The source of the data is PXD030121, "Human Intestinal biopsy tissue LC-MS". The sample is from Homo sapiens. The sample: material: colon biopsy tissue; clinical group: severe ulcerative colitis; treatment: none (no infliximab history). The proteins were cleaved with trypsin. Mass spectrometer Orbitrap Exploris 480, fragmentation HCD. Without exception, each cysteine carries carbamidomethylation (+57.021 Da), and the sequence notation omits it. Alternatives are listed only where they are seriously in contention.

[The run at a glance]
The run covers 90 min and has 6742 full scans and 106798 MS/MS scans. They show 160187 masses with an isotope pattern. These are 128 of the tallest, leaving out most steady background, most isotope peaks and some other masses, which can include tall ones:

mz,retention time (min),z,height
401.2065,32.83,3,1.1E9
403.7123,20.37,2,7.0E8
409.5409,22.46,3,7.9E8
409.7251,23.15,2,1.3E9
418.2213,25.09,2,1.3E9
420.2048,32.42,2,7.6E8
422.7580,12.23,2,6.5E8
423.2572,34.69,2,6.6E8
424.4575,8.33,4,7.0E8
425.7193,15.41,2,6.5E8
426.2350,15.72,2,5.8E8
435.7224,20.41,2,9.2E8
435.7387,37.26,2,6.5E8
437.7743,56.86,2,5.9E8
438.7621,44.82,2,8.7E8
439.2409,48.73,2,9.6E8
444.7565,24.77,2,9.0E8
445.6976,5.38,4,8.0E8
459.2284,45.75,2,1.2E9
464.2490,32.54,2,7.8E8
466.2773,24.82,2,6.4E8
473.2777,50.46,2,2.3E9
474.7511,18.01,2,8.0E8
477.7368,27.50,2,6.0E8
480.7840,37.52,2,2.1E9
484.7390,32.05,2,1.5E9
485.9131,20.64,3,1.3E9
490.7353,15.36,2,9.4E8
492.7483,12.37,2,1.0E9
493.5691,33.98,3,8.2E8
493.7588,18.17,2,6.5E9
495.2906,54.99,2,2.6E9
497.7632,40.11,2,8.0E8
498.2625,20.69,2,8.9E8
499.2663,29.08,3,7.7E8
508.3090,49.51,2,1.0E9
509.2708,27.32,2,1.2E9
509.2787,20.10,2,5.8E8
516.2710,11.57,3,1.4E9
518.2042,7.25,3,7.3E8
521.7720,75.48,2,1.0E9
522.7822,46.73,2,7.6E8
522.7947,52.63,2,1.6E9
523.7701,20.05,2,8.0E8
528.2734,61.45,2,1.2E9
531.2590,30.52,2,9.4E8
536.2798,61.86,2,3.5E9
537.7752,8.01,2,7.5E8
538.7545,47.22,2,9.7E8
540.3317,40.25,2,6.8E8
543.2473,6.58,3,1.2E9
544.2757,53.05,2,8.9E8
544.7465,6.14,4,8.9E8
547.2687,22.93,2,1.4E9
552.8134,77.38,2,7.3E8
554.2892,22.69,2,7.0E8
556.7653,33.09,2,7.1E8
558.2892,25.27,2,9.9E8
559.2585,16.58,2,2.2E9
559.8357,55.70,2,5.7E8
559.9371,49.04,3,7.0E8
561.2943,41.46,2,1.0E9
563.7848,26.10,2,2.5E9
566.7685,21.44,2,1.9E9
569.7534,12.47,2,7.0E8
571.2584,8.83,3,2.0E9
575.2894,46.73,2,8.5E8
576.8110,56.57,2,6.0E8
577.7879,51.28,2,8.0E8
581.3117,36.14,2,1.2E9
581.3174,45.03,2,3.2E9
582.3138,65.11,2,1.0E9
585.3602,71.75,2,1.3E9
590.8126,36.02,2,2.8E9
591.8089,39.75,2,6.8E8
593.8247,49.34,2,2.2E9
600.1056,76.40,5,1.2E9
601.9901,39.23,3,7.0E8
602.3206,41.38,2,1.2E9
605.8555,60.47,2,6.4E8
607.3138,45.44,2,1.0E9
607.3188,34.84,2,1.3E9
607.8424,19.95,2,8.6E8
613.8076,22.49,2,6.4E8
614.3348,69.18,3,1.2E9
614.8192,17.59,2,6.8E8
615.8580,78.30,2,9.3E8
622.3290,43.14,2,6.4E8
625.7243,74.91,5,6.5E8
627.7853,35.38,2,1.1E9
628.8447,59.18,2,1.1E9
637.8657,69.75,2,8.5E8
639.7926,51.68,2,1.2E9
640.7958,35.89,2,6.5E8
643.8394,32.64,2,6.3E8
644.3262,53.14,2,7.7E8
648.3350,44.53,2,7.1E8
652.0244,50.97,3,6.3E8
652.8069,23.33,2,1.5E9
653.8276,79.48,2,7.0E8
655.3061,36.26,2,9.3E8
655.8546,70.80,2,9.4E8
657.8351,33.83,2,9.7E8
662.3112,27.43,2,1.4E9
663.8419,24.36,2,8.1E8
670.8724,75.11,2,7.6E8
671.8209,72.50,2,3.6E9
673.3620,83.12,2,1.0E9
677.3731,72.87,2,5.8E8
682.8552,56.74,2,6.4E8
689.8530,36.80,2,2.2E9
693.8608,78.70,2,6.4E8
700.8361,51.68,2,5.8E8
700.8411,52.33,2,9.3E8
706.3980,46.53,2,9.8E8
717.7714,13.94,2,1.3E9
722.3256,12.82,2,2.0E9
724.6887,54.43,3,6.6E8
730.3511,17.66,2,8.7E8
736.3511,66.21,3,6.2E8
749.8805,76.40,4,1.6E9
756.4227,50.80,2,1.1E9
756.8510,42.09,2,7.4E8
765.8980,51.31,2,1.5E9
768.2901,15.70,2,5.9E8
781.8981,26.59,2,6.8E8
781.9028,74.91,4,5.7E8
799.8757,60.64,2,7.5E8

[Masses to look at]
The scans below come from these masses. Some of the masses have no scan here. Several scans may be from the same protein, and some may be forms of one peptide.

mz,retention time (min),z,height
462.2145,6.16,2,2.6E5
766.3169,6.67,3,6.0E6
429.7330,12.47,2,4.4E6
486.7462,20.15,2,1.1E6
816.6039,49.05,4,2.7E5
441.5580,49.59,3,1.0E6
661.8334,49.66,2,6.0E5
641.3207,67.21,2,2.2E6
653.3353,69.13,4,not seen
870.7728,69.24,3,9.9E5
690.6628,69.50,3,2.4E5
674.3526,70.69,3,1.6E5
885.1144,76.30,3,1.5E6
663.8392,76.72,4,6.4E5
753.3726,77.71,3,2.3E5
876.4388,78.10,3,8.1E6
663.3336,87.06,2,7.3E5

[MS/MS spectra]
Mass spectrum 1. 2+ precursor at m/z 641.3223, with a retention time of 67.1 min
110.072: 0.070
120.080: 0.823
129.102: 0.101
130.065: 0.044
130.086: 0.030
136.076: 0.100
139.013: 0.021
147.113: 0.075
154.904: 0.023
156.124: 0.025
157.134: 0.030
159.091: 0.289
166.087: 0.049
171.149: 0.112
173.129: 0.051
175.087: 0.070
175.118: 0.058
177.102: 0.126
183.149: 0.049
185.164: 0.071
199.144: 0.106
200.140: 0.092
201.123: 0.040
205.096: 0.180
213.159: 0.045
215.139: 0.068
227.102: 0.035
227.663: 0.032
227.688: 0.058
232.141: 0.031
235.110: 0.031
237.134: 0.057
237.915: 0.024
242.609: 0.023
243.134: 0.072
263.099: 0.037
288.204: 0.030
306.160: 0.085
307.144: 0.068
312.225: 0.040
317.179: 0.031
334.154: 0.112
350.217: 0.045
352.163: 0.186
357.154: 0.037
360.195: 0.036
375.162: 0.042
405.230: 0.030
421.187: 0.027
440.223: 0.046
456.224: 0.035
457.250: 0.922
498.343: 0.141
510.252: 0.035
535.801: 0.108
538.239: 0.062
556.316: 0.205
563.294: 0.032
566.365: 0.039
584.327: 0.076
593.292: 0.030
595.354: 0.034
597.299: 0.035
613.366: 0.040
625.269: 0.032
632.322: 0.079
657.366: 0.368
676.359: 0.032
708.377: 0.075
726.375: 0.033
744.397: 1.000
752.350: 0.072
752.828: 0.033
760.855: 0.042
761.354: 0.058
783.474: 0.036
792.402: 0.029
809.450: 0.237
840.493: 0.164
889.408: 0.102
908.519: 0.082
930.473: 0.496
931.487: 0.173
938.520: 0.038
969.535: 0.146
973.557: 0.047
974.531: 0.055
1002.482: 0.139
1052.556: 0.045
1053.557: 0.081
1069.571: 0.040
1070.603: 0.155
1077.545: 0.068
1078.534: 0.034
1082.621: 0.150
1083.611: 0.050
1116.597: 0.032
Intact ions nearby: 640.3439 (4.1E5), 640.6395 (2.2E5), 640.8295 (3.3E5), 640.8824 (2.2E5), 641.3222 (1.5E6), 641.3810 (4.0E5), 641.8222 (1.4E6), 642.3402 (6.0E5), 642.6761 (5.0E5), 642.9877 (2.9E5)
Peptide: GFFWSTVPGAGR (0.99)
Protein: Protein HID1 (HID1, Q8IV36)
Identified fragments: y1 = 175.12 | y2 = 232.14 | y4 = 360.20 | y5 = 457.25 | y6 = 556.32 | y7 = 657.37 | y8 = 744.40 | y9 = 930.47 | y10 = 1077.55 | b2 = 205.10 | b3 = 352.16 | b4 = 538.24 | b5 = 625.27 | y5-NH3 = 440.22 | y8-H2O = 726.38 | b3-H2O = 334.15 | a2 = 177.10 | a4 = 510.25 | p-H2O++ = 632.32 | internal-TV-CO = 173.13 | internal-TV = 201.12 | internal-WST-H2O = 357.15 | internal-WST = 375.16 | internal-FWS = 421.19 | imm F = 120.08 | imm W = 159.09

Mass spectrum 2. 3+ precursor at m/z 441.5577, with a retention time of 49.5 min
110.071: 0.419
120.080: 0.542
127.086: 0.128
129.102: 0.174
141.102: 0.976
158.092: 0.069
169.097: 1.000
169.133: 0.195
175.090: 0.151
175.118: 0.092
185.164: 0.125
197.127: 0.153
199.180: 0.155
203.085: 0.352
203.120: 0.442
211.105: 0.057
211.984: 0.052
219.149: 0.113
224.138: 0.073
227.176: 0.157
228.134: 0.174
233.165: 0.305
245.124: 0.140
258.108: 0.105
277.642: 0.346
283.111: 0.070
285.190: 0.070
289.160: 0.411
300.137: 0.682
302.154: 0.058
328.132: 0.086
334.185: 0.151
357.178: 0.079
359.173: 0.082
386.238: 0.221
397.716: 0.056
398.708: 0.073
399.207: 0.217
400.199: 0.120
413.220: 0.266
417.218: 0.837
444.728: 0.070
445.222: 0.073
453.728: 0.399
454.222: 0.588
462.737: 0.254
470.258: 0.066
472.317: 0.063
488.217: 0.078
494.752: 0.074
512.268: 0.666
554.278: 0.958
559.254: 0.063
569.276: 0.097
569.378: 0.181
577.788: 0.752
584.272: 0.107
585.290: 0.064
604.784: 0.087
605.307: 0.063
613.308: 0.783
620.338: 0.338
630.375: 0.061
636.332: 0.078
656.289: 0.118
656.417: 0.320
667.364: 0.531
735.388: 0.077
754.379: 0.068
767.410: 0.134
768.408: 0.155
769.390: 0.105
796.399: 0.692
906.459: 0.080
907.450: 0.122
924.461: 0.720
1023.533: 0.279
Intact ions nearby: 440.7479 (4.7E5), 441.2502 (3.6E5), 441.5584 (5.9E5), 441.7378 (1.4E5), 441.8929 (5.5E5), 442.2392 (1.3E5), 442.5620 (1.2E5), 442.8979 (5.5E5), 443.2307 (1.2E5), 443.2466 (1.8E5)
Peptide: PAMVQELHQGGR (0.99)
Protein: Lysosomal alpha-glucosidase (GAA, P10253)
Identified fragments: y1 = 175.12 | y3 = 289.16 | y4 = 417.22 | y5 = 554.28 | y5++ = 277.64 | y6 = 667.36 | y6++ = 334.19 | y7 = 796.40 | y7++ = 398.71 | y8 = 924.46 | y8++ = 462.74 | y9 = 1023.53 | y9++ = 512.27 | y10++ = 577.79 | y11++ = 613.31 | b2 = 169.10 | b3 = 300.14 | b4 = 399.21 | b7 = 769.39 | b8 = 906.46 | b8++ = 453.73 | y1-NH3 = 158.09 | y8-NH3++ = 454.22 | y10-NH3++ = 569.28 | b8-H2O++ = 444.73 | a2 = 141.10 | internal-AM-CO = 175.09 | internal-AM = 203.09 | internal-VQ = 228.13 | internal-QE = 258.11 | internal-AMV = 302.15 | internal-VQE = 357.18 | internal-MVQ = 359.17 | internal-VQEL = 470.26 | internal-MVQE = 488.22 | imm H = 110.07

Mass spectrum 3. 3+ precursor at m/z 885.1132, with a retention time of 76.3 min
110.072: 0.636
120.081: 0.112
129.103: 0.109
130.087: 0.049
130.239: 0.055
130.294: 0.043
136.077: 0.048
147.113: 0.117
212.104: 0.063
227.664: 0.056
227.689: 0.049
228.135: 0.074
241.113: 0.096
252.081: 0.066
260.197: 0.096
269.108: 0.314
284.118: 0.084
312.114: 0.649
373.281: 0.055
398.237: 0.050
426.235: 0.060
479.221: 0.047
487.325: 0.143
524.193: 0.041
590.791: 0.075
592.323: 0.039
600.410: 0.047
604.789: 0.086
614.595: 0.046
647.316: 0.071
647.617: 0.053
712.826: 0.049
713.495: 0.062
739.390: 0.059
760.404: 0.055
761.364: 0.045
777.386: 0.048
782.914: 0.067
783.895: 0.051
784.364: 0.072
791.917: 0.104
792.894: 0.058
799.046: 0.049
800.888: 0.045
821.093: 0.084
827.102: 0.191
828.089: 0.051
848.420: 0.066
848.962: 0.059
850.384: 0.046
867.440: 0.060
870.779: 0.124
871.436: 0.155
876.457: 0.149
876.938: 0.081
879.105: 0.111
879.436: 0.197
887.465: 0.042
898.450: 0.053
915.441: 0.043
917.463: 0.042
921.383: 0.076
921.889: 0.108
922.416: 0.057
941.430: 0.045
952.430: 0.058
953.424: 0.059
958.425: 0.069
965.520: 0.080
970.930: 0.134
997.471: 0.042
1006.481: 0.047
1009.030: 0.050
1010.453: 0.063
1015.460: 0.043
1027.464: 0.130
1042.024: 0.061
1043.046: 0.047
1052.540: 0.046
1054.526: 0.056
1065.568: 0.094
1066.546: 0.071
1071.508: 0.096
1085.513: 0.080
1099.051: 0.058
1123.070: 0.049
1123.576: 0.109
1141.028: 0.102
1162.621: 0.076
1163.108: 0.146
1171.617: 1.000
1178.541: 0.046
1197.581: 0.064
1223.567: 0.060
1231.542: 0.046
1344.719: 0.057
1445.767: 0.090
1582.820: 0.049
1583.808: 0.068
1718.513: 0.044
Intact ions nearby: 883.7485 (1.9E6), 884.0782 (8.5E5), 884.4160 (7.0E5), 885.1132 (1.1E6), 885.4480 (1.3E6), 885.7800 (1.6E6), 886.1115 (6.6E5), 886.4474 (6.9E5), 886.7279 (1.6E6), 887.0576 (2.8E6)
Peptide: [Carbamyl]-MHPDLSPHLHTEECNVLINLLK (0.60)
Protein: COX assembly mitochondrial protein 2 homolog (CMC2, Q9NRP2), if the peptide is right
Identified fragments: y1 = 147.11 | y2 = 260.20 | y3 = 373.28 | y4 = 487.33 | y5 = 600.41 | y6 = 713.50 | y11 = 1344.72 | y12 = 1445.77 | y13 = 1582.82 | y13++ = 791.92 | y16++ = 965.52 | y17++ = 1009.03 | y18++ = 1065.57 | y19++ = 1123.07 | y20++ = 1171.62 | y21+++ = 827.10 | b2 = 312.11 | b4 = 524.19 | b8 = 958.43 | b9 = 1071.51 | b10++ = 604.79 | b13++ = 784.36 | b15++ = 921.38 | b16++ = 970.93 | b17++ = 1027.46 | b19++ = 1141.03 | b20++ = 1197.58 | y1-H2O = 129.10 | y1-NH3 = 130.09 | y13-H2O++ = 782.91 | y20-H2O++ = 1162.62 | y20-NH3++ = 1163.11 | a2 = 284.12 | p-H2O+++ = 879.11 | p-NH3+++ = 879.44 | internal-IN = 228.14 | internal-PDLSPH = 647.32 | imm H = 110.07 | b15++ isotope = 921.89 | y19++ isotope = 1123.58

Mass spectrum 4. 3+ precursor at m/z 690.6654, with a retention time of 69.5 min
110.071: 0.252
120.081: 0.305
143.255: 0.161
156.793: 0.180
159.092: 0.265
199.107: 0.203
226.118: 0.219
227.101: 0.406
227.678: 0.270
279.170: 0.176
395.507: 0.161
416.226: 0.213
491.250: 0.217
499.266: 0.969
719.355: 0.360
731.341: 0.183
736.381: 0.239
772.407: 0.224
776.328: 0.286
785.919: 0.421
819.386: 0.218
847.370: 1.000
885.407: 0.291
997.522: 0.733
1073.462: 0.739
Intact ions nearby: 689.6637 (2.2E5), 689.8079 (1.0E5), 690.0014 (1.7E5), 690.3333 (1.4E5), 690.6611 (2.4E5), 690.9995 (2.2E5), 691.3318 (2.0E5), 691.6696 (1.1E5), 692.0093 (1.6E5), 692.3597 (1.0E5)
Peptide: GPEHPGSGGAPEPQGWIHFI (0.90)
Protein: Protein phosphatase 1 regulatory subunit 3E (PPP1R3E, Q9H7J1)
Identified fragments: y2 = 279.17 | y3 = 416.23 | y6 = 772.41 | y8 = 997.52 | y8++ = 499.27 | b9 = 776.33 | b10 = 847.37 | b12 = 1073.46 | y17-NH3++ = 885.41 | internal-PE-CO = 199.11 | internal-PQ = 226.12 | internal-PE = 227.10 | internal-PQGWIH = 719.36 | imm H = 110.07 | imm F = 120.08 | imm W = 159.09

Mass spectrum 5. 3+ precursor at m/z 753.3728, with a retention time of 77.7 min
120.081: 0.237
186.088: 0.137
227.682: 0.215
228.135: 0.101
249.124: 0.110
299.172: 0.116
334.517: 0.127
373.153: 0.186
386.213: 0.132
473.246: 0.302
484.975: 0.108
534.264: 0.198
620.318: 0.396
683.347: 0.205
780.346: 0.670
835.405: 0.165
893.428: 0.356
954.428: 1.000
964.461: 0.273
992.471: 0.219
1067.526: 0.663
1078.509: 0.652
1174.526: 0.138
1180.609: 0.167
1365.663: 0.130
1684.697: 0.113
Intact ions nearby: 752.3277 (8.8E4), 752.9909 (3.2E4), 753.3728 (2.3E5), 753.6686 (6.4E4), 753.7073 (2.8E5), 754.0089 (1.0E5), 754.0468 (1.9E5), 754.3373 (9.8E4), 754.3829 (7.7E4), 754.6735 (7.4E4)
Peptide: HLYT[Dehydrated]LDGGDIINALCFSPNR (0.30) / HLYTLDGGD[Dehydrated]IINALCFSPNR (0.25) / HLYTLD[Dehydrated]GGDIINALCFSPNR (0.25)
The peaks do not settle the modification site.
Protein: Small ribosomal subunit protein RACK1 (RACK1, P63244)
Identified fragments for the leading candidate: y3 = 386.21 | y4 = 473.25 | y5 = 620.32 | y6 = 780.35 | y7 = 893.43 | y8 = 964.46 | y9 = 1078.51 | b4++ = 249.12 | b9 = 954.43 | b10 = 1067.53 | b10++ = 534.26 | b11 = 1180.61 | b13 = 1365.66 | b13++ = 683.35 | internal-NA = 186.09 | internal-IN = 228.14 | internal-INA = 299.17 | imm F = 120.08

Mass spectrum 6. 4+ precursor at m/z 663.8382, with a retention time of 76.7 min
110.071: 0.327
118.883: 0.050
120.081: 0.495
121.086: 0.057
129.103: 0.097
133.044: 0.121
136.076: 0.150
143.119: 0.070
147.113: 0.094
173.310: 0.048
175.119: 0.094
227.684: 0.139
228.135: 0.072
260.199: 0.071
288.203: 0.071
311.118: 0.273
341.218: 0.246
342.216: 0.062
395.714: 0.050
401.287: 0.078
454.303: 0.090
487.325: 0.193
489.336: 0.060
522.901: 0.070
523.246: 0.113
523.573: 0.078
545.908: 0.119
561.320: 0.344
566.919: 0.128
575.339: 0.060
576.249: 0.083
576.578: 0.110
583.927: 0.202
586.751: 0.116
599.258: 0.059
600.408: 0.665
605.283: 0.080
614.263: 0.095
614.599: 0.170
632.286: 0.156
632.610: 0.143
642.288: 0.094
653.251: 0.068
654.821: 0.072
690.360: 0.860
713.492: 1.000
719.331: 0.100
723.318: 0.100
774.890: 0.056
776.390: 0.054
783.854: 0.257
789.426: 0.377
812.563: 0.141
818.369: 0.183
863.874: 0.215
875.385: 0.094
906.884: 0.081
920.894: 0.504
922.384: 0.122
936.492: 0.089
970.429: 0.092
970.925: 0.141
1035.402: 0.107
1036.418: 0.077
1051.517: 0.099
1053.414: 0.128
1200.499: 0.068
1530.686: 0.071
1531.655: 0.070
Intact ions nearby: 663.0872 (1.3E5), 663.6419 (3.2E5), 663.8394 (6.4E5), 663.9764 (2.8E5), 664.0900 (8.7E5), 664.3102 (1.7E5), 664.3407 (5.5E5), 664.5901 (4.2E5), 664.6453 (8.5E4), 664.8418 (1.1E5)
Peptide: [Acetyl]-MHPDLSPHLHTEECNVLINLLK (0.99)
Protein: COX assembly mitochondrial protein 2 homolog (CMC2, Q9NRP2)
Identified fragments: y1 = 147.11 | y2 = 260.20 | y4 = 487.33 | y5 = 600.41 | y6 = 713.49 | y7 = 812.56 | b2 = 311.12 | b6 = 723.32 | b11++ = 654.82 | b12++ = 719.33 | b13++ = 783.85 | b13+++ = 522.90 | b14++ = 863.87 | b14+++ = 576.25 | b15++ = 920.89 | b15+++ = 614.26 | b16++ = 970.43 | y1-H2O = 129.10 | internal-LIN = 341.22 | internal-LINL = 454.30 | imm H = 110.07 | imm C(cam) = 133.04 | b14+++ isotope = 576.58 | b15+++ isotope = 614.60 | b16++ isotope = 970.93

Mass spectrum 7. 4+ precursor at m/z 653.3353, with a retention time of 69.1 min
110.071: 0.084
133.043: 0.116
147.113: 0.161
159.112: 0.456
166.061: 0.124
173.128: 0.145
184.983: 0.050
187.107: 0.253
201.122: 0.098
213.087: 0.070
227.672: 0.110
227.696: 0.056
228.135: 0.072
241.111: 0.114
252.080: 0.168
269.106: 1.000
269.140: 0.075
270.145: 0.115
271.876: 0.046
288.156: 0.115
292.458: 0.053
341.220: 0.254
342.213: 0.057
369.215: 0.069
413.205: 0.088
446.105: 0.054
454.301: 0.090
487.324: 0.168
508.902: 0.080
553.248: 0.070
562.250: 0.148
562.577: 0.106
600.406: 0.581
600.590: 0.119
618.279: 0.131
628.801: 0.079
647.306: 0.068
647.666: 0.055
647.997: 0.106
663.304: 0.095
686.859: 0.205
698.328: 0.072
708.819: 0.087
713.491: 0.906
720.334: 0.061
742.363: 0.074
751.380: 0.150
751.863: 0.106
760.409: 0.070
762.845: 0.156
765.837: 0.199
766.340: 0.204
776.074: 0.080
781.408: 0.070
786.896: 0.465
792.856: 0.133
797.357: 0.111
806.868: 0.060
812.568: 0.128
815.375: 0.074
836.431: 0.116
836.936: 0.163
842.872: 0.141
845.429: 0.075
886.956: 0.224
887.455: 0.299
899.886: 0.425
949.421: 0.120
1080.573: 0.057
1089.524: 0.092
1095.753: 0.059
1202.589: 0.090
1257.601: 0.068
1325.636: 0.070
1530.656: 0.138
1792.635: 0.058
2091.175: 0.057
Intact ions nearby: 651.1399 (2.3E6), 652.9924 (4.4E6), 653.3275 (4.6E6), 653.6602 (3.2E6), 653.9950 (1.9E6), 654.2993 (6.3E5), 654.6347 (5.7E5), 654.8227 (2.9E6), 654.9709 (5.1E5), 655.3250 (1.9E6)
Compared with scan 6, this peptide measures about 42.01 Da lighter. The peaks in common include that scan's y1, y4, y5, y6 and y7. Shifted by that mass, divided by the ion's charge: that scan's b2 to 269.11, b12++ to 698.33, b13++ to 762.85, b13+++ to 508.90, b14++ to 842.87.
Peptide: MHPDLSPHLHTEECNVLINLLK (0.90)
Protein: COX assembly mitochondrial protein 2 homolog (CMC2, Q9NRP2)
Identified fragments: y1 = 147.11 | y4 = 487.32 | y5 = 600.41 | y6 = 713.49 | y7 = 812.57 | y20+++ = 781.41 | b2 = 269.11 | b12++ = 698.33 | b13++ = 762.85 | b13+++ = 508.90 | b14++ = 842.87 | b14+++ = 562.25 | b15++ = 899.89 | b16++ = 949.42 | b6-H2O = 663.30 | a2 = 241.11 | internal-LIN = 341.22 | internal-PDLS = 413.21 | internal-LINL = 454.30 | imm H = 110.07 | imm C(cam) = 133.04

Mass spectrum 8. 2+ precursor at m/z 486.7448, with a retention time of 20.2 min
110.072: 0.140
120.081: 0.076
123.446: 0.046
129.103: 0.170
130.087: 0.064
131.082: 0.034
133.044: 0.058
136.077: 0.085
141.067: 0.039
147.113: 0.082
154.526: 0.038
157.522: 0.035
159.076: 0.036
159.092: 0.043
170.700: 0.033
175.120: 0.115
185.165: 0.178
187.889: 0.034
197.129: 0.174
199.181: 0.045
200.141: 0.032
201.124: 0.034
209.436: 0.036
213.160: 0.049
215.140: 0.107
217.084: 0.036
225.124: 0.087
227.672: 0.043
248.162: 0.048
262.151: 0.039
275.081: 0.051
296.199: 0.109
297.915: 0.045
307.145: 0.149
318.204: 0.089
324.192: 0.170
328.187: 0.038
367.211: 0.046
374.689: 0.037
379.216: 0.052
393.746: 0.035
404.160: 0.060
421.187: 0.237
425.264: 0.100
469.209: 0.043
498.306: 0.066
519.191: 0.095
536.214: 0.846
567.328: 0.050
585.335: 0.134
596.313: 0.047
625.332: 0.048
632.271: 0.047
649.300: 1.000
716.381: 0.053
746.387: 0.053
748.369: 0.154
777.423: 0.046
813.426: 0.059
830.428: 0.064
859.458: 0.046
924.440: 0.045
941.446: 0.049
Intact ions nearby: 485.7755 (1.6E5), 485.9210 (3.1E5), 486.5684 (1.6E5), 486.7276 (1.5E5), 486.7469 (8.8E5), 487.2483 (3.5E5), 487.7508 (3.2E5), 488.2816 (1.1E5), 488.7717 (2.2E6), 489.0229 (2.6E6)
Peptide: [Gln->pyro-Glu]-QIVLNCSR (0.85)
Protein: Protein HID1 (HID1, Q8IV36)
Identified fragments: y1 = 175.12 | y2 = 262.15 | y4 = 536.21 | y5 = 649.30 | y6 = 748.37 | y6++ = 374.69 | b2 = 225.12 | b3 = 324.19 | y4-NH3 = 519.19 | y5-NH3 = 632.27 | a2 = 197.13 | a3 = 296.20 | internal-IV-CO = 185.17 | internal-IV = 213.16 | internal-NC = 275.08 | imm C(cam) = 133.04

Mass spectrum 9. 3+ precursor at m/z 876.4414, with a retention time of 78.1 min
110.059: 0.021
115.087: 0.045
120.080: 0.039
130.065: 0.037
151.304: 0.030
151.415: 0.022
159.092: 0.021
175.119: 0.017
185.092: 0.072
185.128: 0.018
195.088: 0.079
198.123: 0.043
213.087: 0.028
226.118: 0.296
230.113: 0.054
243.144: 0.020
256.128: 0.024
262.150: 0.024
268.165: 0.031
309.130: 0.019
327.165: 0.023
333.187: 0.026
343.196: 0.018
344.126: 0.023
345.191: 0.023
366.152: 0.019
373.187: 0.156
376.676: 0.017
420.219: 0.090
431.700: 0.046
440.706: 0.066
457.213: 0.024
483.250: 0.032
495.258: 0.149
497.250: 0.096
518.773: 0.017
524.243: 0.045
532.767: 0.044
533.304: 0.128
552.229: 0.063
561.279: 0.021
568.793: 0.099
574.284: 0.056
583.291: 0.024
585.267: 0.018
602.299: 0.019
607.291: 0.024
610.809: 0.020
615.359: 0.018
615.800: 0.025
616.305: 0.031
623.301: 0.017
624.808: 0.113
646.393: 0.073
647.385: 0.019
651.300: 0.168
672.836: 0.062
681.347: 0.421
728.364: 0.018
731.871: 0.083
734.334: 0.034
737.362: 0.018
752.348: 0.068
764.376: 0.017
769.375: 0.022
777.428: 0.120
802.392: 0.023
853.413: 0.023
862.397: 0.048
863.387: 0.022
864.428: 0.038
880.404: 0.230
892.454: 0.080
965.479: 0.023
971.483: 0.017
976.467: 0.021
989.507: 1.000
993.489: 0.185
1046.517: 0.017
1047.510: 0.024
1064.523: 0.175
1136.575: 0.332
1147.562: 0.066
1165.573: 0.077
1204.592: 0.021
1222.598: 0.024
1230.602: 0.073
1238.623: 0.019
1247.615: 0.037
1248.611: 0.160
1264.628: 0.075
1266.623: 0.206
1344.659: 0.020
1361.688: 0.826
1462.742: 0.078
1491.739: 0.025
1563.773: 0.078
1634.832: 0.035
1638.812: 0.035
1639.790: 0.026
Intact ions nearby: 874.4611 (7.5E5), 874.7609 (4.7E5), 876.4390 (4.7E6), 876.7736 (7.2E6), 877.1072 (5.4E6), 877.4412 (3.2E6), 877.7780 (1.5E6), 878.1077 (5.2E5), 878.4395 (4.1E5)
Peptide: GHNGWVTQIATTPQFPDMILSASR (0.99)
Protein: Small ribosomal subunit protein RACK1 (RACK1, P63244)
Identified fragments: y1 = 175.12 | y2 = 262.15 | y3 = 333.19 | y4 = 420.22 | y5 = 533.30 | y6 = 646.39 | y7 = 777.43 | y8 = 892.45 | y9 = 989.51 | y9++ = 495.26 | y10 = 1136.58 | y10++ = 568.79 | y11 = 1264.63 | y12 = 1361.69 | y12++ = 681.35 | y13 = 1462.74 | y13++ = 731.87 | y14 = 1563.77 | y15 = 1634.83 | b2 = 195.09 | b3 = 309.13 | b4 = 366.15 | b5 = 552.23 | b6 = 651.30 | b7 = 752.35 | b7++ = 376.68 | b8 = 880.40 | b8++ = 440.71 | b9 = 993.49 | b9++ = 497.25 | b10 = 1064.52 | b10++ = 532.77 | b11 = 1165.57 | b11++ = 583.29 | b12 = 1266.62 | b14 = 1491.74 | b15 = 1638.81 | y11-NH3 = 1247.62 | y12-NH3 = 1344.66 | y12-NH3++ = 672.84 | b7-H2O = 734.33 | b8-H2O = 862.40 | b8-H2O++ = 431.70 | b9-NH3 = 976.47 | b10-H2O = 1046.52 | b10-NH3 = 1047.51 | b11-H2O = 1147.56 | b11-H2O++ = 574.28 | b12-H2O = 1248.61 | b12-H2O++ = 624.81 | b14-H2O++ = 737.36 | a6 = 623.30 | a12 = 1238.62 | internal-PD-CO = 185.09 | internal-IA = 185.13 | internal-PQ-CO = 198.12 | internal-PD = 213.09 | internal-PQ = 226.12 | internal-TQ = 230.11 | internal-TPQ = 327.17 | internal-TQI = 343.20 | internal-PDM = 344.13 | internal-PQF = 373.19 | internal-PDMI = 457.21 | internal-PQFPD = 585.27 | imm F = 120.08 | imm W = 159.09

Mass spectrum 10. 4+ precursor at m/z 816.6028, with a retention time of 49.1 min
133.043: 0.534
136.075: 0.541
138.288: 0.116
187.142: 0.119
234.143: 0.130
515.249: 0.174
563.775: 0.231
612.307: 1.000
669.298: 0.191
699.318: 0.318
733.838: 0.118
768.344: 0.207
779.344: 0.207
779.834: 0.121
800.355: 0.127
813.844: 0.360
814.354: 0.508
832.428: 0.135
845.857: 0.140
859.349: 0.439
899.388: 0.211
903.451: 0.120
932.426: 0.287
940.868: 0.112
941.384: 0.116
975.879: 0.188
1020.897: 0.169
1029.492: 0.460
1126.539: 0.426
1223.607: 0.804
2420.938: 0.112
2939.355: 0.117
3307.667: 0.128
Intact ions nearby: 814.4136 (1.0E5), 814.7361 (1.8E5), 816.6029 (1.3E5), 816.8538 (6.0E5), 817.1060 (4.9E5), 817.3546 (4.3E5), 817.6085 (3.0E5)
Peptide: TLTHEHLAMTFDCCYCPPPPCQEAISK (0.90)
Protein: N-acetyltaurine hydrolase (PTER, Q96BW5)
Identified fragments: y2 = 234.14 | y8 = 932.43 | y9 = 1029.49 | y9++ = 515.25 | y10 = 1126.54 | y10++ = 563.78 | y11 = 1223.61 | y11++ = 612.31 | b7 = 832.43 | b8 = 903.45 | b12++ = 699.32 | b13++ = 779.34 | b14++ = 859.35 | b15++ = 940.87 | b16++ = 1020.90 | a2 = 187.14 | imm C(cam) = 133.04 | imm Y = 136.08

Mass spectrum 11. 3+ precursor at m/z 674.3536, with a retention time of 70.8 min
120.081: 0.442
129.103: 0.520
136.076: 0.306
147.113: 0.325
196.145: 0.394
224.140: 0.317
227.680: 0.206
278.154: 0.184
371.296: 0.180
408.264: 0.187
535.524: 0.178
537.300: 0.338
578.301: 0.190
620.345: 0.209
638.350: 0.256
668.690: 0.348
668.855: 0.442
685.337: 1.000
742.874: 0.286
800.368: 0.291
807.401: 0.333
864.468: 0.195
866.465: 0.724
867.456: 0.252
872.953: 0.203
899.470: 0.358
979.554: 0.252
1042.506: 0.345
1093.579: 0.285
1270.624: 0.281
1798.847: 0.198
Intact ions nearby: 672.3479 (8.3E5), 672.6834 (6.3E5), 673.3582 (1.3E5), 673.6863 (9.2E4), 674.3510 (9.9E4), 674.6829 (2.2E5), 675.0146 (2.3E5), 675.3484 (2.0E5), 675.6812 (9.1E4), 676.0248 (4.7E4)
Peptide: unidentified

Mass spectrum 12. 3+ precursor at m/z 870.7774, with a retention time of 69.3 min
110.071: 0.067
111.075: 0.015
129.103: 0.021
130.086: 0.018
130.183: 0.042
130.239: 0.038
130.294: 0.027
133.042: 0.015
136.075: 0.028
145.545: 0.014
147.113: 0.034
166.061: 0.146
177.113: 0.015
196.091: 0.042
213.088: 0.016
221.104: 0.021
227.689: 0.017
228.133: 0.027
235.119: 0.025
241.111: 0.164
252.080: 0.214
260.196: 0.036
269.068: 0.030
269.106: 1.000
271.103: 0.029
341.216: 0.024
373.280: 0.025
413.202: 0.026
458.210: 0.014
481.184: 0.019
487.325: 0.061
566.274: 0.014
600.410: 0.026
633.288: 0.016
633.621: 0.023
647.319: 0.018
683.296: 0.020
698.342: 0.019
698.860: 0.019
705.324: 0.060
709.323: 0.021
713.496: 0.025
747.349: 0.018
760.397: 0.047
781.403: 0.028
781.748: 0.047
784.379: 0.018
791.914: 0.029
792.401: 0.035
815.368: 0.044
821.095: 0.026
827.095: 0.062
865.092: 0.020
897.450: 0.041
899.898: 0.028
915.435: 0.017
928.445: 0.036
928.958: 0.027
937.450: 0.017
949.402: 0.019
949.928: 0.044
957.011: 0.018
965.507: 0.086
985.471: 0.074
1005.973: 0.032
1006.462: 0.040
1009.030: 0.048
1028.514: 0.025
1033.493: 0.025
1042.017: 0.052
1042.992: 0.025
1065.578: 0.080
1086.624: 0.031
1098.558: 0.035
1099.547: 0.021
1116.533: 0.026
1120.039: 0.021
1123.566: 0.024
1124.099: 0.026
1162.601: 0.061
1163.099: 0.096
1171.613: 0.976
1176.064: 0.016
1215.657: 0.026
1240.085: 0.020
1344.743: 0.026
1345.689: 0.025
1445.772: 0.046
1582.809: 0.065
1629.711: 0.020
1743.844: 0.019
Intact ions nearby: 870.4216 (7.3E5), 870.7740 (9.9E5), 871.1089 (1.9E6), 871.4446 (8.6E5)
Same neutral mass as scan 7, in a different charge state and at about the same time. Recurring here: that scan's b2, b15++, b16++, y1, y4, y5 and y6.
Peptide: MHPDLSPHLHTEECNVLINLLK (0.99)
Protein: COX assembly mitochondrial protein 2 homolog (CMC2, Q9NRP2)
Identified fragments: y1 = 147.11 | y2 = 260.20 | y3 = 373.28 | y4 = 487.33 | y5 = 600.41 | y6 = 713.50 | y9 = 1086.62 | y10 = 1215.66 | y11 = 1344.74 | y12 = 1445.77 | y13 = 1582.81 | y13++ = 791.91 | y16++ = 965.51 | y17++ = 1009.03 | y18++ = 1065.58 | y20++ = 1171.61 | y21+++ = 827.10 | b2 = 269.11 | b4 = 481.18 | b8++ = 458.21 | b9 = 1028.51 | b15++ = 899.90 | b16++ = 949.40 | b17++ = 1005.97 | b20++ = 1176.06 | y1-H2O = 129.10 | y1-NH3 = 130.09 | y16-NH3++ = 957.01 | y20-H2O++ = 1162.60 | y20-NH3++ = 1163.10 | a2 = 241.11 | p-NH3+++ = 865.09 | internal-PD = 213.09 | internal-IN = 228.13 | internal-HP = 235.12 | internal-LIN = 341.22 | internal-PDLS = 413.20 | internal-PDLSPH = 647.32 | imm H = 110.07 | imm C(cam) = 133.04 | imm H isotope = 111.08

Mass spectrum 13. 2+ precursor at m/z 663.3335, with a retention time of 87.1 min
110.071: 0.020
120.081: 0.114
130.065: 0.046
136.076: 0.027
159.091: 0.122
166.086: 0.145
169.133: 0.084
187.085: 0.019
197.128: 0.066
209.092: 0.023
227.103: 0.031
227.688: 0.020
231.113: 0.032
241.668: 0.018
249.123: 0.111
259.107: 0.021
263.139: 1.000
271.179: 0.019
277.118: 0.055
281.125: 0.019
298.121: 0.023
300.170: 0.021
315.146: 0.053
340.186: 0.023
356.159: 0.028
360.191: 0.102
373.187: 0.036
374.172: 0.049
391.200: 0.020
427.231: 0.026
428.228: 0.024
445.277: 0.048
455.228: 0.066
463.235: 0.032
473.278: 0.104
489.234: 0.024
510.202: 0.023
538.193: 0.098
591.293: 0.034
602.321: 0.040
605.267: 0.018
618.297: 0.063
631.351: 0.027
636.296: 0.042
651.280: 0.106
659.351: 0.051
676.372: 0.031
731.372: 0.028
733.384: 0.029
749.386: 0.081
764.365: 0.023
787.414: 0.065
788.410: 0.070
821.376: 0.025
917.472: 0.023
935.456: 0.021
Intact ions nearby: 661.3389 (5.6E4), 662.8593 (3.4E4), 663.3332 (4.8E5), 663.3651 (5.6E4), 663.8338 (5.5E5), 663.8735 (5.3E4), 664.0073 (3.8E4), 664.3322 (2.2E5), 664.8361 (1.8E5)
Peptide: EFPVYLWQPF (0.99)
Protein: Protein Niban 1 (NIBAN1, Q9BZQ8)
Identified fragments: y1 = 166.09 | y2 = 263.14 | y3 = 391.20 | b2 = 277.12 | b3 = 374.17 | b5 = 636.30 | b6 = 749.39 | b7 = 935.46 | y3-H2O = 373.19 | b2-H2O = 259.11 | b3-H2O = 356.16 | b4-H2O = 455.23 | b5-H2O = 618.30 | b6-H2O = 731.37 | b7-H2O = 917.47 | a2 = 249.12 | internal-PV-CO = 169.13 | internal-PV = 197.13 | internal-LW = 300.17 | internal-WQ = 315.15 | internal-PVY = 360.19 | internal-LWQ = 428.23 | internal-YLW = 463.24 | internal-PVYL = 473.28 | internal-YLWQ = 591.29 | internal-PVYLW = 659.35 | internal-PVYLWQ = 787.41 | imm F = 120.08 | imm Y = 136.08 | imm W = 159.09

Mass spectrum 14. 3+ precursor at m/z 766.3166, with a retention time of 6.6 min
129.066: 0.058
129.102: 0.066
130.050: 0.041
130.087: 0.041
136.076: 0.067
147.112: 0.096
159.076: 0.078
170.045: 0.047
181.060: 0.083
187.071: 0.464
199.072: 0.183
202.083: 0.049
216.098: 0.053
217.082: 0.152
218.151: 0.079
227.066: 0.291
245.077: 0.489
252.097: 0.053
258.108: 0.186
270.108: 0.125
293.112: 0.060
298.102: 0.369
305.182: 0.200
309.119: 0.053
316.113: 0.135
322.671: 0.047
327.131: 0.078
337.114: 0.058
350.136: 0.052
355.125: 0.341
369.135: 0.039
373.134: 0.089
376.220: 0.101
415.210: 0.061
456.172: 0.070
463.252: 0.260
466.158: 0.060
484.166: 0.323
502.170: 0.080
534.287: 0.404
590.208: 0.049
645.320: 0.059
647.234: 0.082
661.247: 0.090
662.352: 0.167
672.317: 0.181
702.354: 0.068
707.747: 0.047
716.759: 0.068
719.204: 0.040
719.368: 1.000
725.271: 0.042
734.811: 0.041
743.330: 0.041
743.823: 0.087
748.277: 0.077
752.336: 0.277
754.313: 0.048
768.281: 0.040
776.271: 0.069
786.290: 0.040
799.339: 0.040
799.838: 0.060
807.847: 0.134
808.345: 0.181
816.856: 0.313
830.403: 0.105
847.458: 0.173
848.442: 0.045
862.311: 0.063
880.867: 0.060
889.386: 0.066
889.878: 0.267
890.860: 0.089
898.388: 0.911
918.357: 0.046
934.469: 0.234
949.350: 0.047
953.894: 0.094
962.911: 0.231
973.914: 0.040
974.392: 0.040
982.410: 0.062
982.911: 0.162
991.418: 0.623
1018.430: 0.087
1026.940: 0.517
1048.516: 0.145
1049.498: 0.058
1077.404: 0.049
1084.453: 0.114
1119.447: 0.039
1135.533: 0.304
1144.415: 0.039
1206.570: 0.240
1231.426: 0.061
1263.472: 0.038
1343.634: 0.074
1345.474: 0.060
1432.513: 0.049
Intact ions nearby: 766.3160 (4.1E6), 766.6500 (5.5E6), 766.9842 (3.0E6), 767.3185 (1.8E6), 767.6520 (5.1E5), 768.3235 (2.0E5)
Peptide: EDAGEYECHASNSQGQASASAK (0.99)
Protein: Insulin-like growth factor-binding protein 7 (IGFBP7, Q16270)
Identified fragments: y1 = 147.11 | y2 = 218.15 | y3 = 305.18 | y4 = 376.22 | y5 = 463.25 | y6 = 534.29 | y7 = 662.35 | y8 = 719.37 | y10 = 934.47 | y11 = 1048.52 | y12 = 1135.53 | y13 = 1206.57 | y14 = 1343.63 | y14++ = 672.32 | y15++ = 752.34 | y16++ = 816.86 | y17++ = 898.39 | y18++ = 962.91 | y19++ = 991.42 | y20++ = 1026.94 | y21++ = 1084.45 | b2 = 245.08 | b3 = 316.11 | b4 = 373.13 | y1-H2O = 129.10 | y1-NH3 = 130.09 | y7-NH3 = 645.32 | y7-H2O++ = 322.67 | y9-NH3 = 830.40 | y9-H2O++ = 415.21 | y15-H2O++ = 743.33 | y15-NH3++ = 743.82 | y16-H2O++ = 807.85 | y16-NH3++ = 808.35 | y17-H2O++ = 889.39 | y17-NH3++ = 889.88 | y18-H2O++ = 953.89 | y19-H2O++ = 982.41 | y19-NH3++ = 982.91 | y20-NH3++ = 1018.43 | b2-H2O = 227.07 | b3-H2O = 298.10 | b4-H2O = 355.13 | b5-H2O = 484.17 | b6-H2O = 647.23 | b7-H2O = 776.27 | b10-H2O = 1144.42 | b11-H2O = 1231.43 | b12-H2O = 1345.47 | b13-H2O = 1432.51 | b13-H2O++ = 716.76 | a2 = 217.08 | internal-AG = 129.07 | internal-AS = 159.08 | internal-DA = 187.07 | internal-SN = 202.08 | internal-SQ = 216.10 | internal-AGE = 258.11 | internal-EY = 293.11 | internal-GEY = 350.14 | internal-CHA = 369.14 | imm Y = 136.08

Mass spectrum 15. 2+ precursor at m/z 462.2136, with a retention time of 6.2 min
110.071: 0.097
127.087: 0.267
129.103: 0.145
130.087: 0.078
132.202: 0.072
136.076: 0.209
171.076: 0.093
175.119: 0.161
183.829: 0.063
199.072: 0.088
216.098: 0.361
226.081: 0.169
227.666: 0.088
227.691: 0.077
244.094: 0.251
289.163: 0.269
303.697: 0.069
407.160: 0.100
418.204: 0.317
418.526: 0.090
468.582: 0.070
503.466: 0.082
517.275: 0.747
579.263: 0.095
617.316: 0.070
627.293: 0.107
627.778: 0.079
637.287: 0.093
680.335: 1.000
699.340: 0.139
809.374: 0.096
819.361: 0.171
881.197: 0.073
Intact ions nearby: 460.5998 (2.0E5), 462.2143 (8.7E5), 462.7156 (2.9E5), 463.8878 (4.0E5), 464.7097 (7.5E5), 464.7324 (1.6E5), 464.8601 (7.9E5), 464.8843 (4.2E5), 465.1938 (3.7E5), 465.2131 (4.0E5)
Peptide: NEYVENR (0.99)
Protein: COX assembly mitochondrial protein 2 homolog (CMC2, Q9NRP2)
Identified fragments: y1 = 175.12 | y2 = 289.16 | y3 = 418.20 | y4 = 517.28 | y5 = 680.34 | y6 = 809.37 | b2 = 244.09 | b3 = 407.16 | b2-H2O = 226.08 | a2 = 216.10 | imm Y = 136.08

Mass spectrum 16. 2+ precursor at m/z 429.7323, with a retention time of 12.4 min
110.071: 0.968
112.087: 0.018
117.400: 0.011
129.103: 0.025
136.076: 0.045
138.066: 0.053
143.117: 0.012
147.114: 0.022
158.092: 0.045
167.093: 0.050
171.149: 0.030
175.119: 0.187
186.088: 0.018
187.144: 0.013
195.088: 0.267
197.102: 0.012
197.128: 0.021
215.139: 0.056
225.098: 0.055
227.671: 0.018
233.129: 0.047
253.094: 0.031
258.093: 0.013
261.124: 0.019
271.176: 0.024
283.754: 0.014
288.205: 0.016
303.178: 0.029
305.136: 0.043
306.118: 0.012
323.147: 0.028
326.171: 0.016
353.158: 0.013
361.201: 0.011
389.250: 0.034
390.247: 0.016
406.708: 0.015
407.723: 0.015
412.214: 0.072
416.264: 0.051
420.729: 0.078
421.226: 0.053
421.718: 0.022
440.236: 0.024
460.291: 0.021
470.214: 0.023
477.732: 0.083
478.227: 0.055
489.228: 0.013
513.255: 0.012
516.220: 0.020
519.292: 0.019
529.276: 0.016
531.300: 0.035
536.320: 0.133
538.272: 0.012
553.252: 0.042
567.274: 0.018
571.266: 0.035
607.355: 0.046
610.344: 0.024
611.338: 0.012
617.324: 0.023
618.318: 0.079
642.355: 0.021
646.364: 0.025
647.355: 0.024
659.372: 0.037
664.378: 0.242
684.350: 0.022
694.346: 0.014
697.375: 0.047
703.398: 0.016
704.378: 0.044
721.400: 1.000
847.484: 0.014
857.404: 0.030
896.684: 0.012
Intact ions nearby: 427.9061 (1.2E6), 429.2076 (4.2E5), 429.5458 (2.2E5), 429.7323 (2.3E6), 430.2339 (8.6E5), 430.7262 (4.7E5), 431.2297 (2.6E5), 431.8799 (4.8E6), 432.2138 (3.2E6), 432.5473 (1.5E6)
Peptide: HGQFTLR (0.99)
Protein: Signal recognition particle subunit SRP54 (SRP54, P61011)
Identified fragments: y1 = 175.12 | y2 = 288.21 | y3 = 389.25 | y4 = 536.32 | y5 = 664.38 | y6 = 721.40 | y6++ = 361.20 | b2 = 195.09 | b3 = 323.15 | b4 = 470.21 | b5 = 571.27 | b6 = 684.35 | y1-NH3 = 158.09 | y2-NH3 = 271.18 | y4-NH3 = 519.29 | y5-H2O = 646.36 | y5-NH3 = 647.36 | y6-H2O = 703.40 | y6-NH3 = 704.38 | b3-H2O = 305.14 | b3-NH3 = 306.12 | b5-H2O = 553.25 | a2 = 167.09 | p-H2O++ = 420.73 | p-NH3++ = 421.23 | internal-GQ = 186.09 | internal-TL-CO = 187.14 | internal-TL-H2O = 197.13 | internal-TL = 215.14 | imm H = 110.07 | imm R-NH3 = 112.09

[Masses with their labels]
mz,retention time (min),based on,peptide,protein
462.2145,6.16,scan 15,NEYVENR,CMC2
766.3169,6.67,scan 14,EDAGEYECHASNSQGQASASAK,IGFBP7
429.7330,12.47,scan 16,HGQFTLR,SRP54
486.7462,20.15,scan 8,[Gln->pyro-Glu]-QIVLNCSR,HID1
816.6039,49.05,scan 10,TLTHEHLAMTFDCCYCPPPPCQEAISK,PTER
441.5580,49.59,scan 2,PAMVQELHQGGR,GAA
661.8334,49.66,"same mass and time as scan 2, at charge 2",PAMVQELHQGGR,GAA
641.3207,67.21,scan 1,GFFWSTVPGAGR,HID1
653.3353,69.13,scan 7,MHPDLSPHLHTEECNVLINLLK,CMC2
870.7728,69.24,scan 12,MHPDLSPHLHTEECNVLINLLK,CMC2
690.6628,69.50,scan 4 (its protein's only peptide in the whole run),GPEHPGSGGAPEPQGWIHFI,PPP1R3E (rests on one peptide)
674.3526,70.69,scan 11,not assigned,-
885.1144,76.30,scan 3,[Carbamyl]-MHPDLSPHLHTEECNVLINLLK (uncertain),"CMC2, if the peptide is right"
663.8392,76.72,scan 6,[Acetyl]-MHPDLSPHLHTEECNVLINLLK,CMC2
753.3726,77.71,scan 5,HLYT[Dehydrated]LDGGDIINALCFSPNR (site uncertain),RACK1
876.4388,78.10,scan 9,GHNGWVTQIATTPQFPDMILSASR,RACK1
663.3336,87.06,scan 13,EFPVYLWQPF,NIBAN1

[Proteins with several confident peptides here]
- Scans 1 and 8: 2 peptides of Protein HID1 (HID1, Q8IV36). These scans cover residues 92-99 and 116-127 of its 788 residues.
- Scans 5 and 9: 2 peptides of Small ribosomal subunit protein RACK1 (RACK1, P63244). These scans cover residues 13-36 and 226-245 of its 317 residues.
- Scans 6, 7, 12 and 15: 2 peptides of COX assembly mitochondrial protein 2 homolog (CMC2, Q9NRP2). These scans cover residues 1-22 and 50-56 of its 79 residues. Scan 3 may belong here too.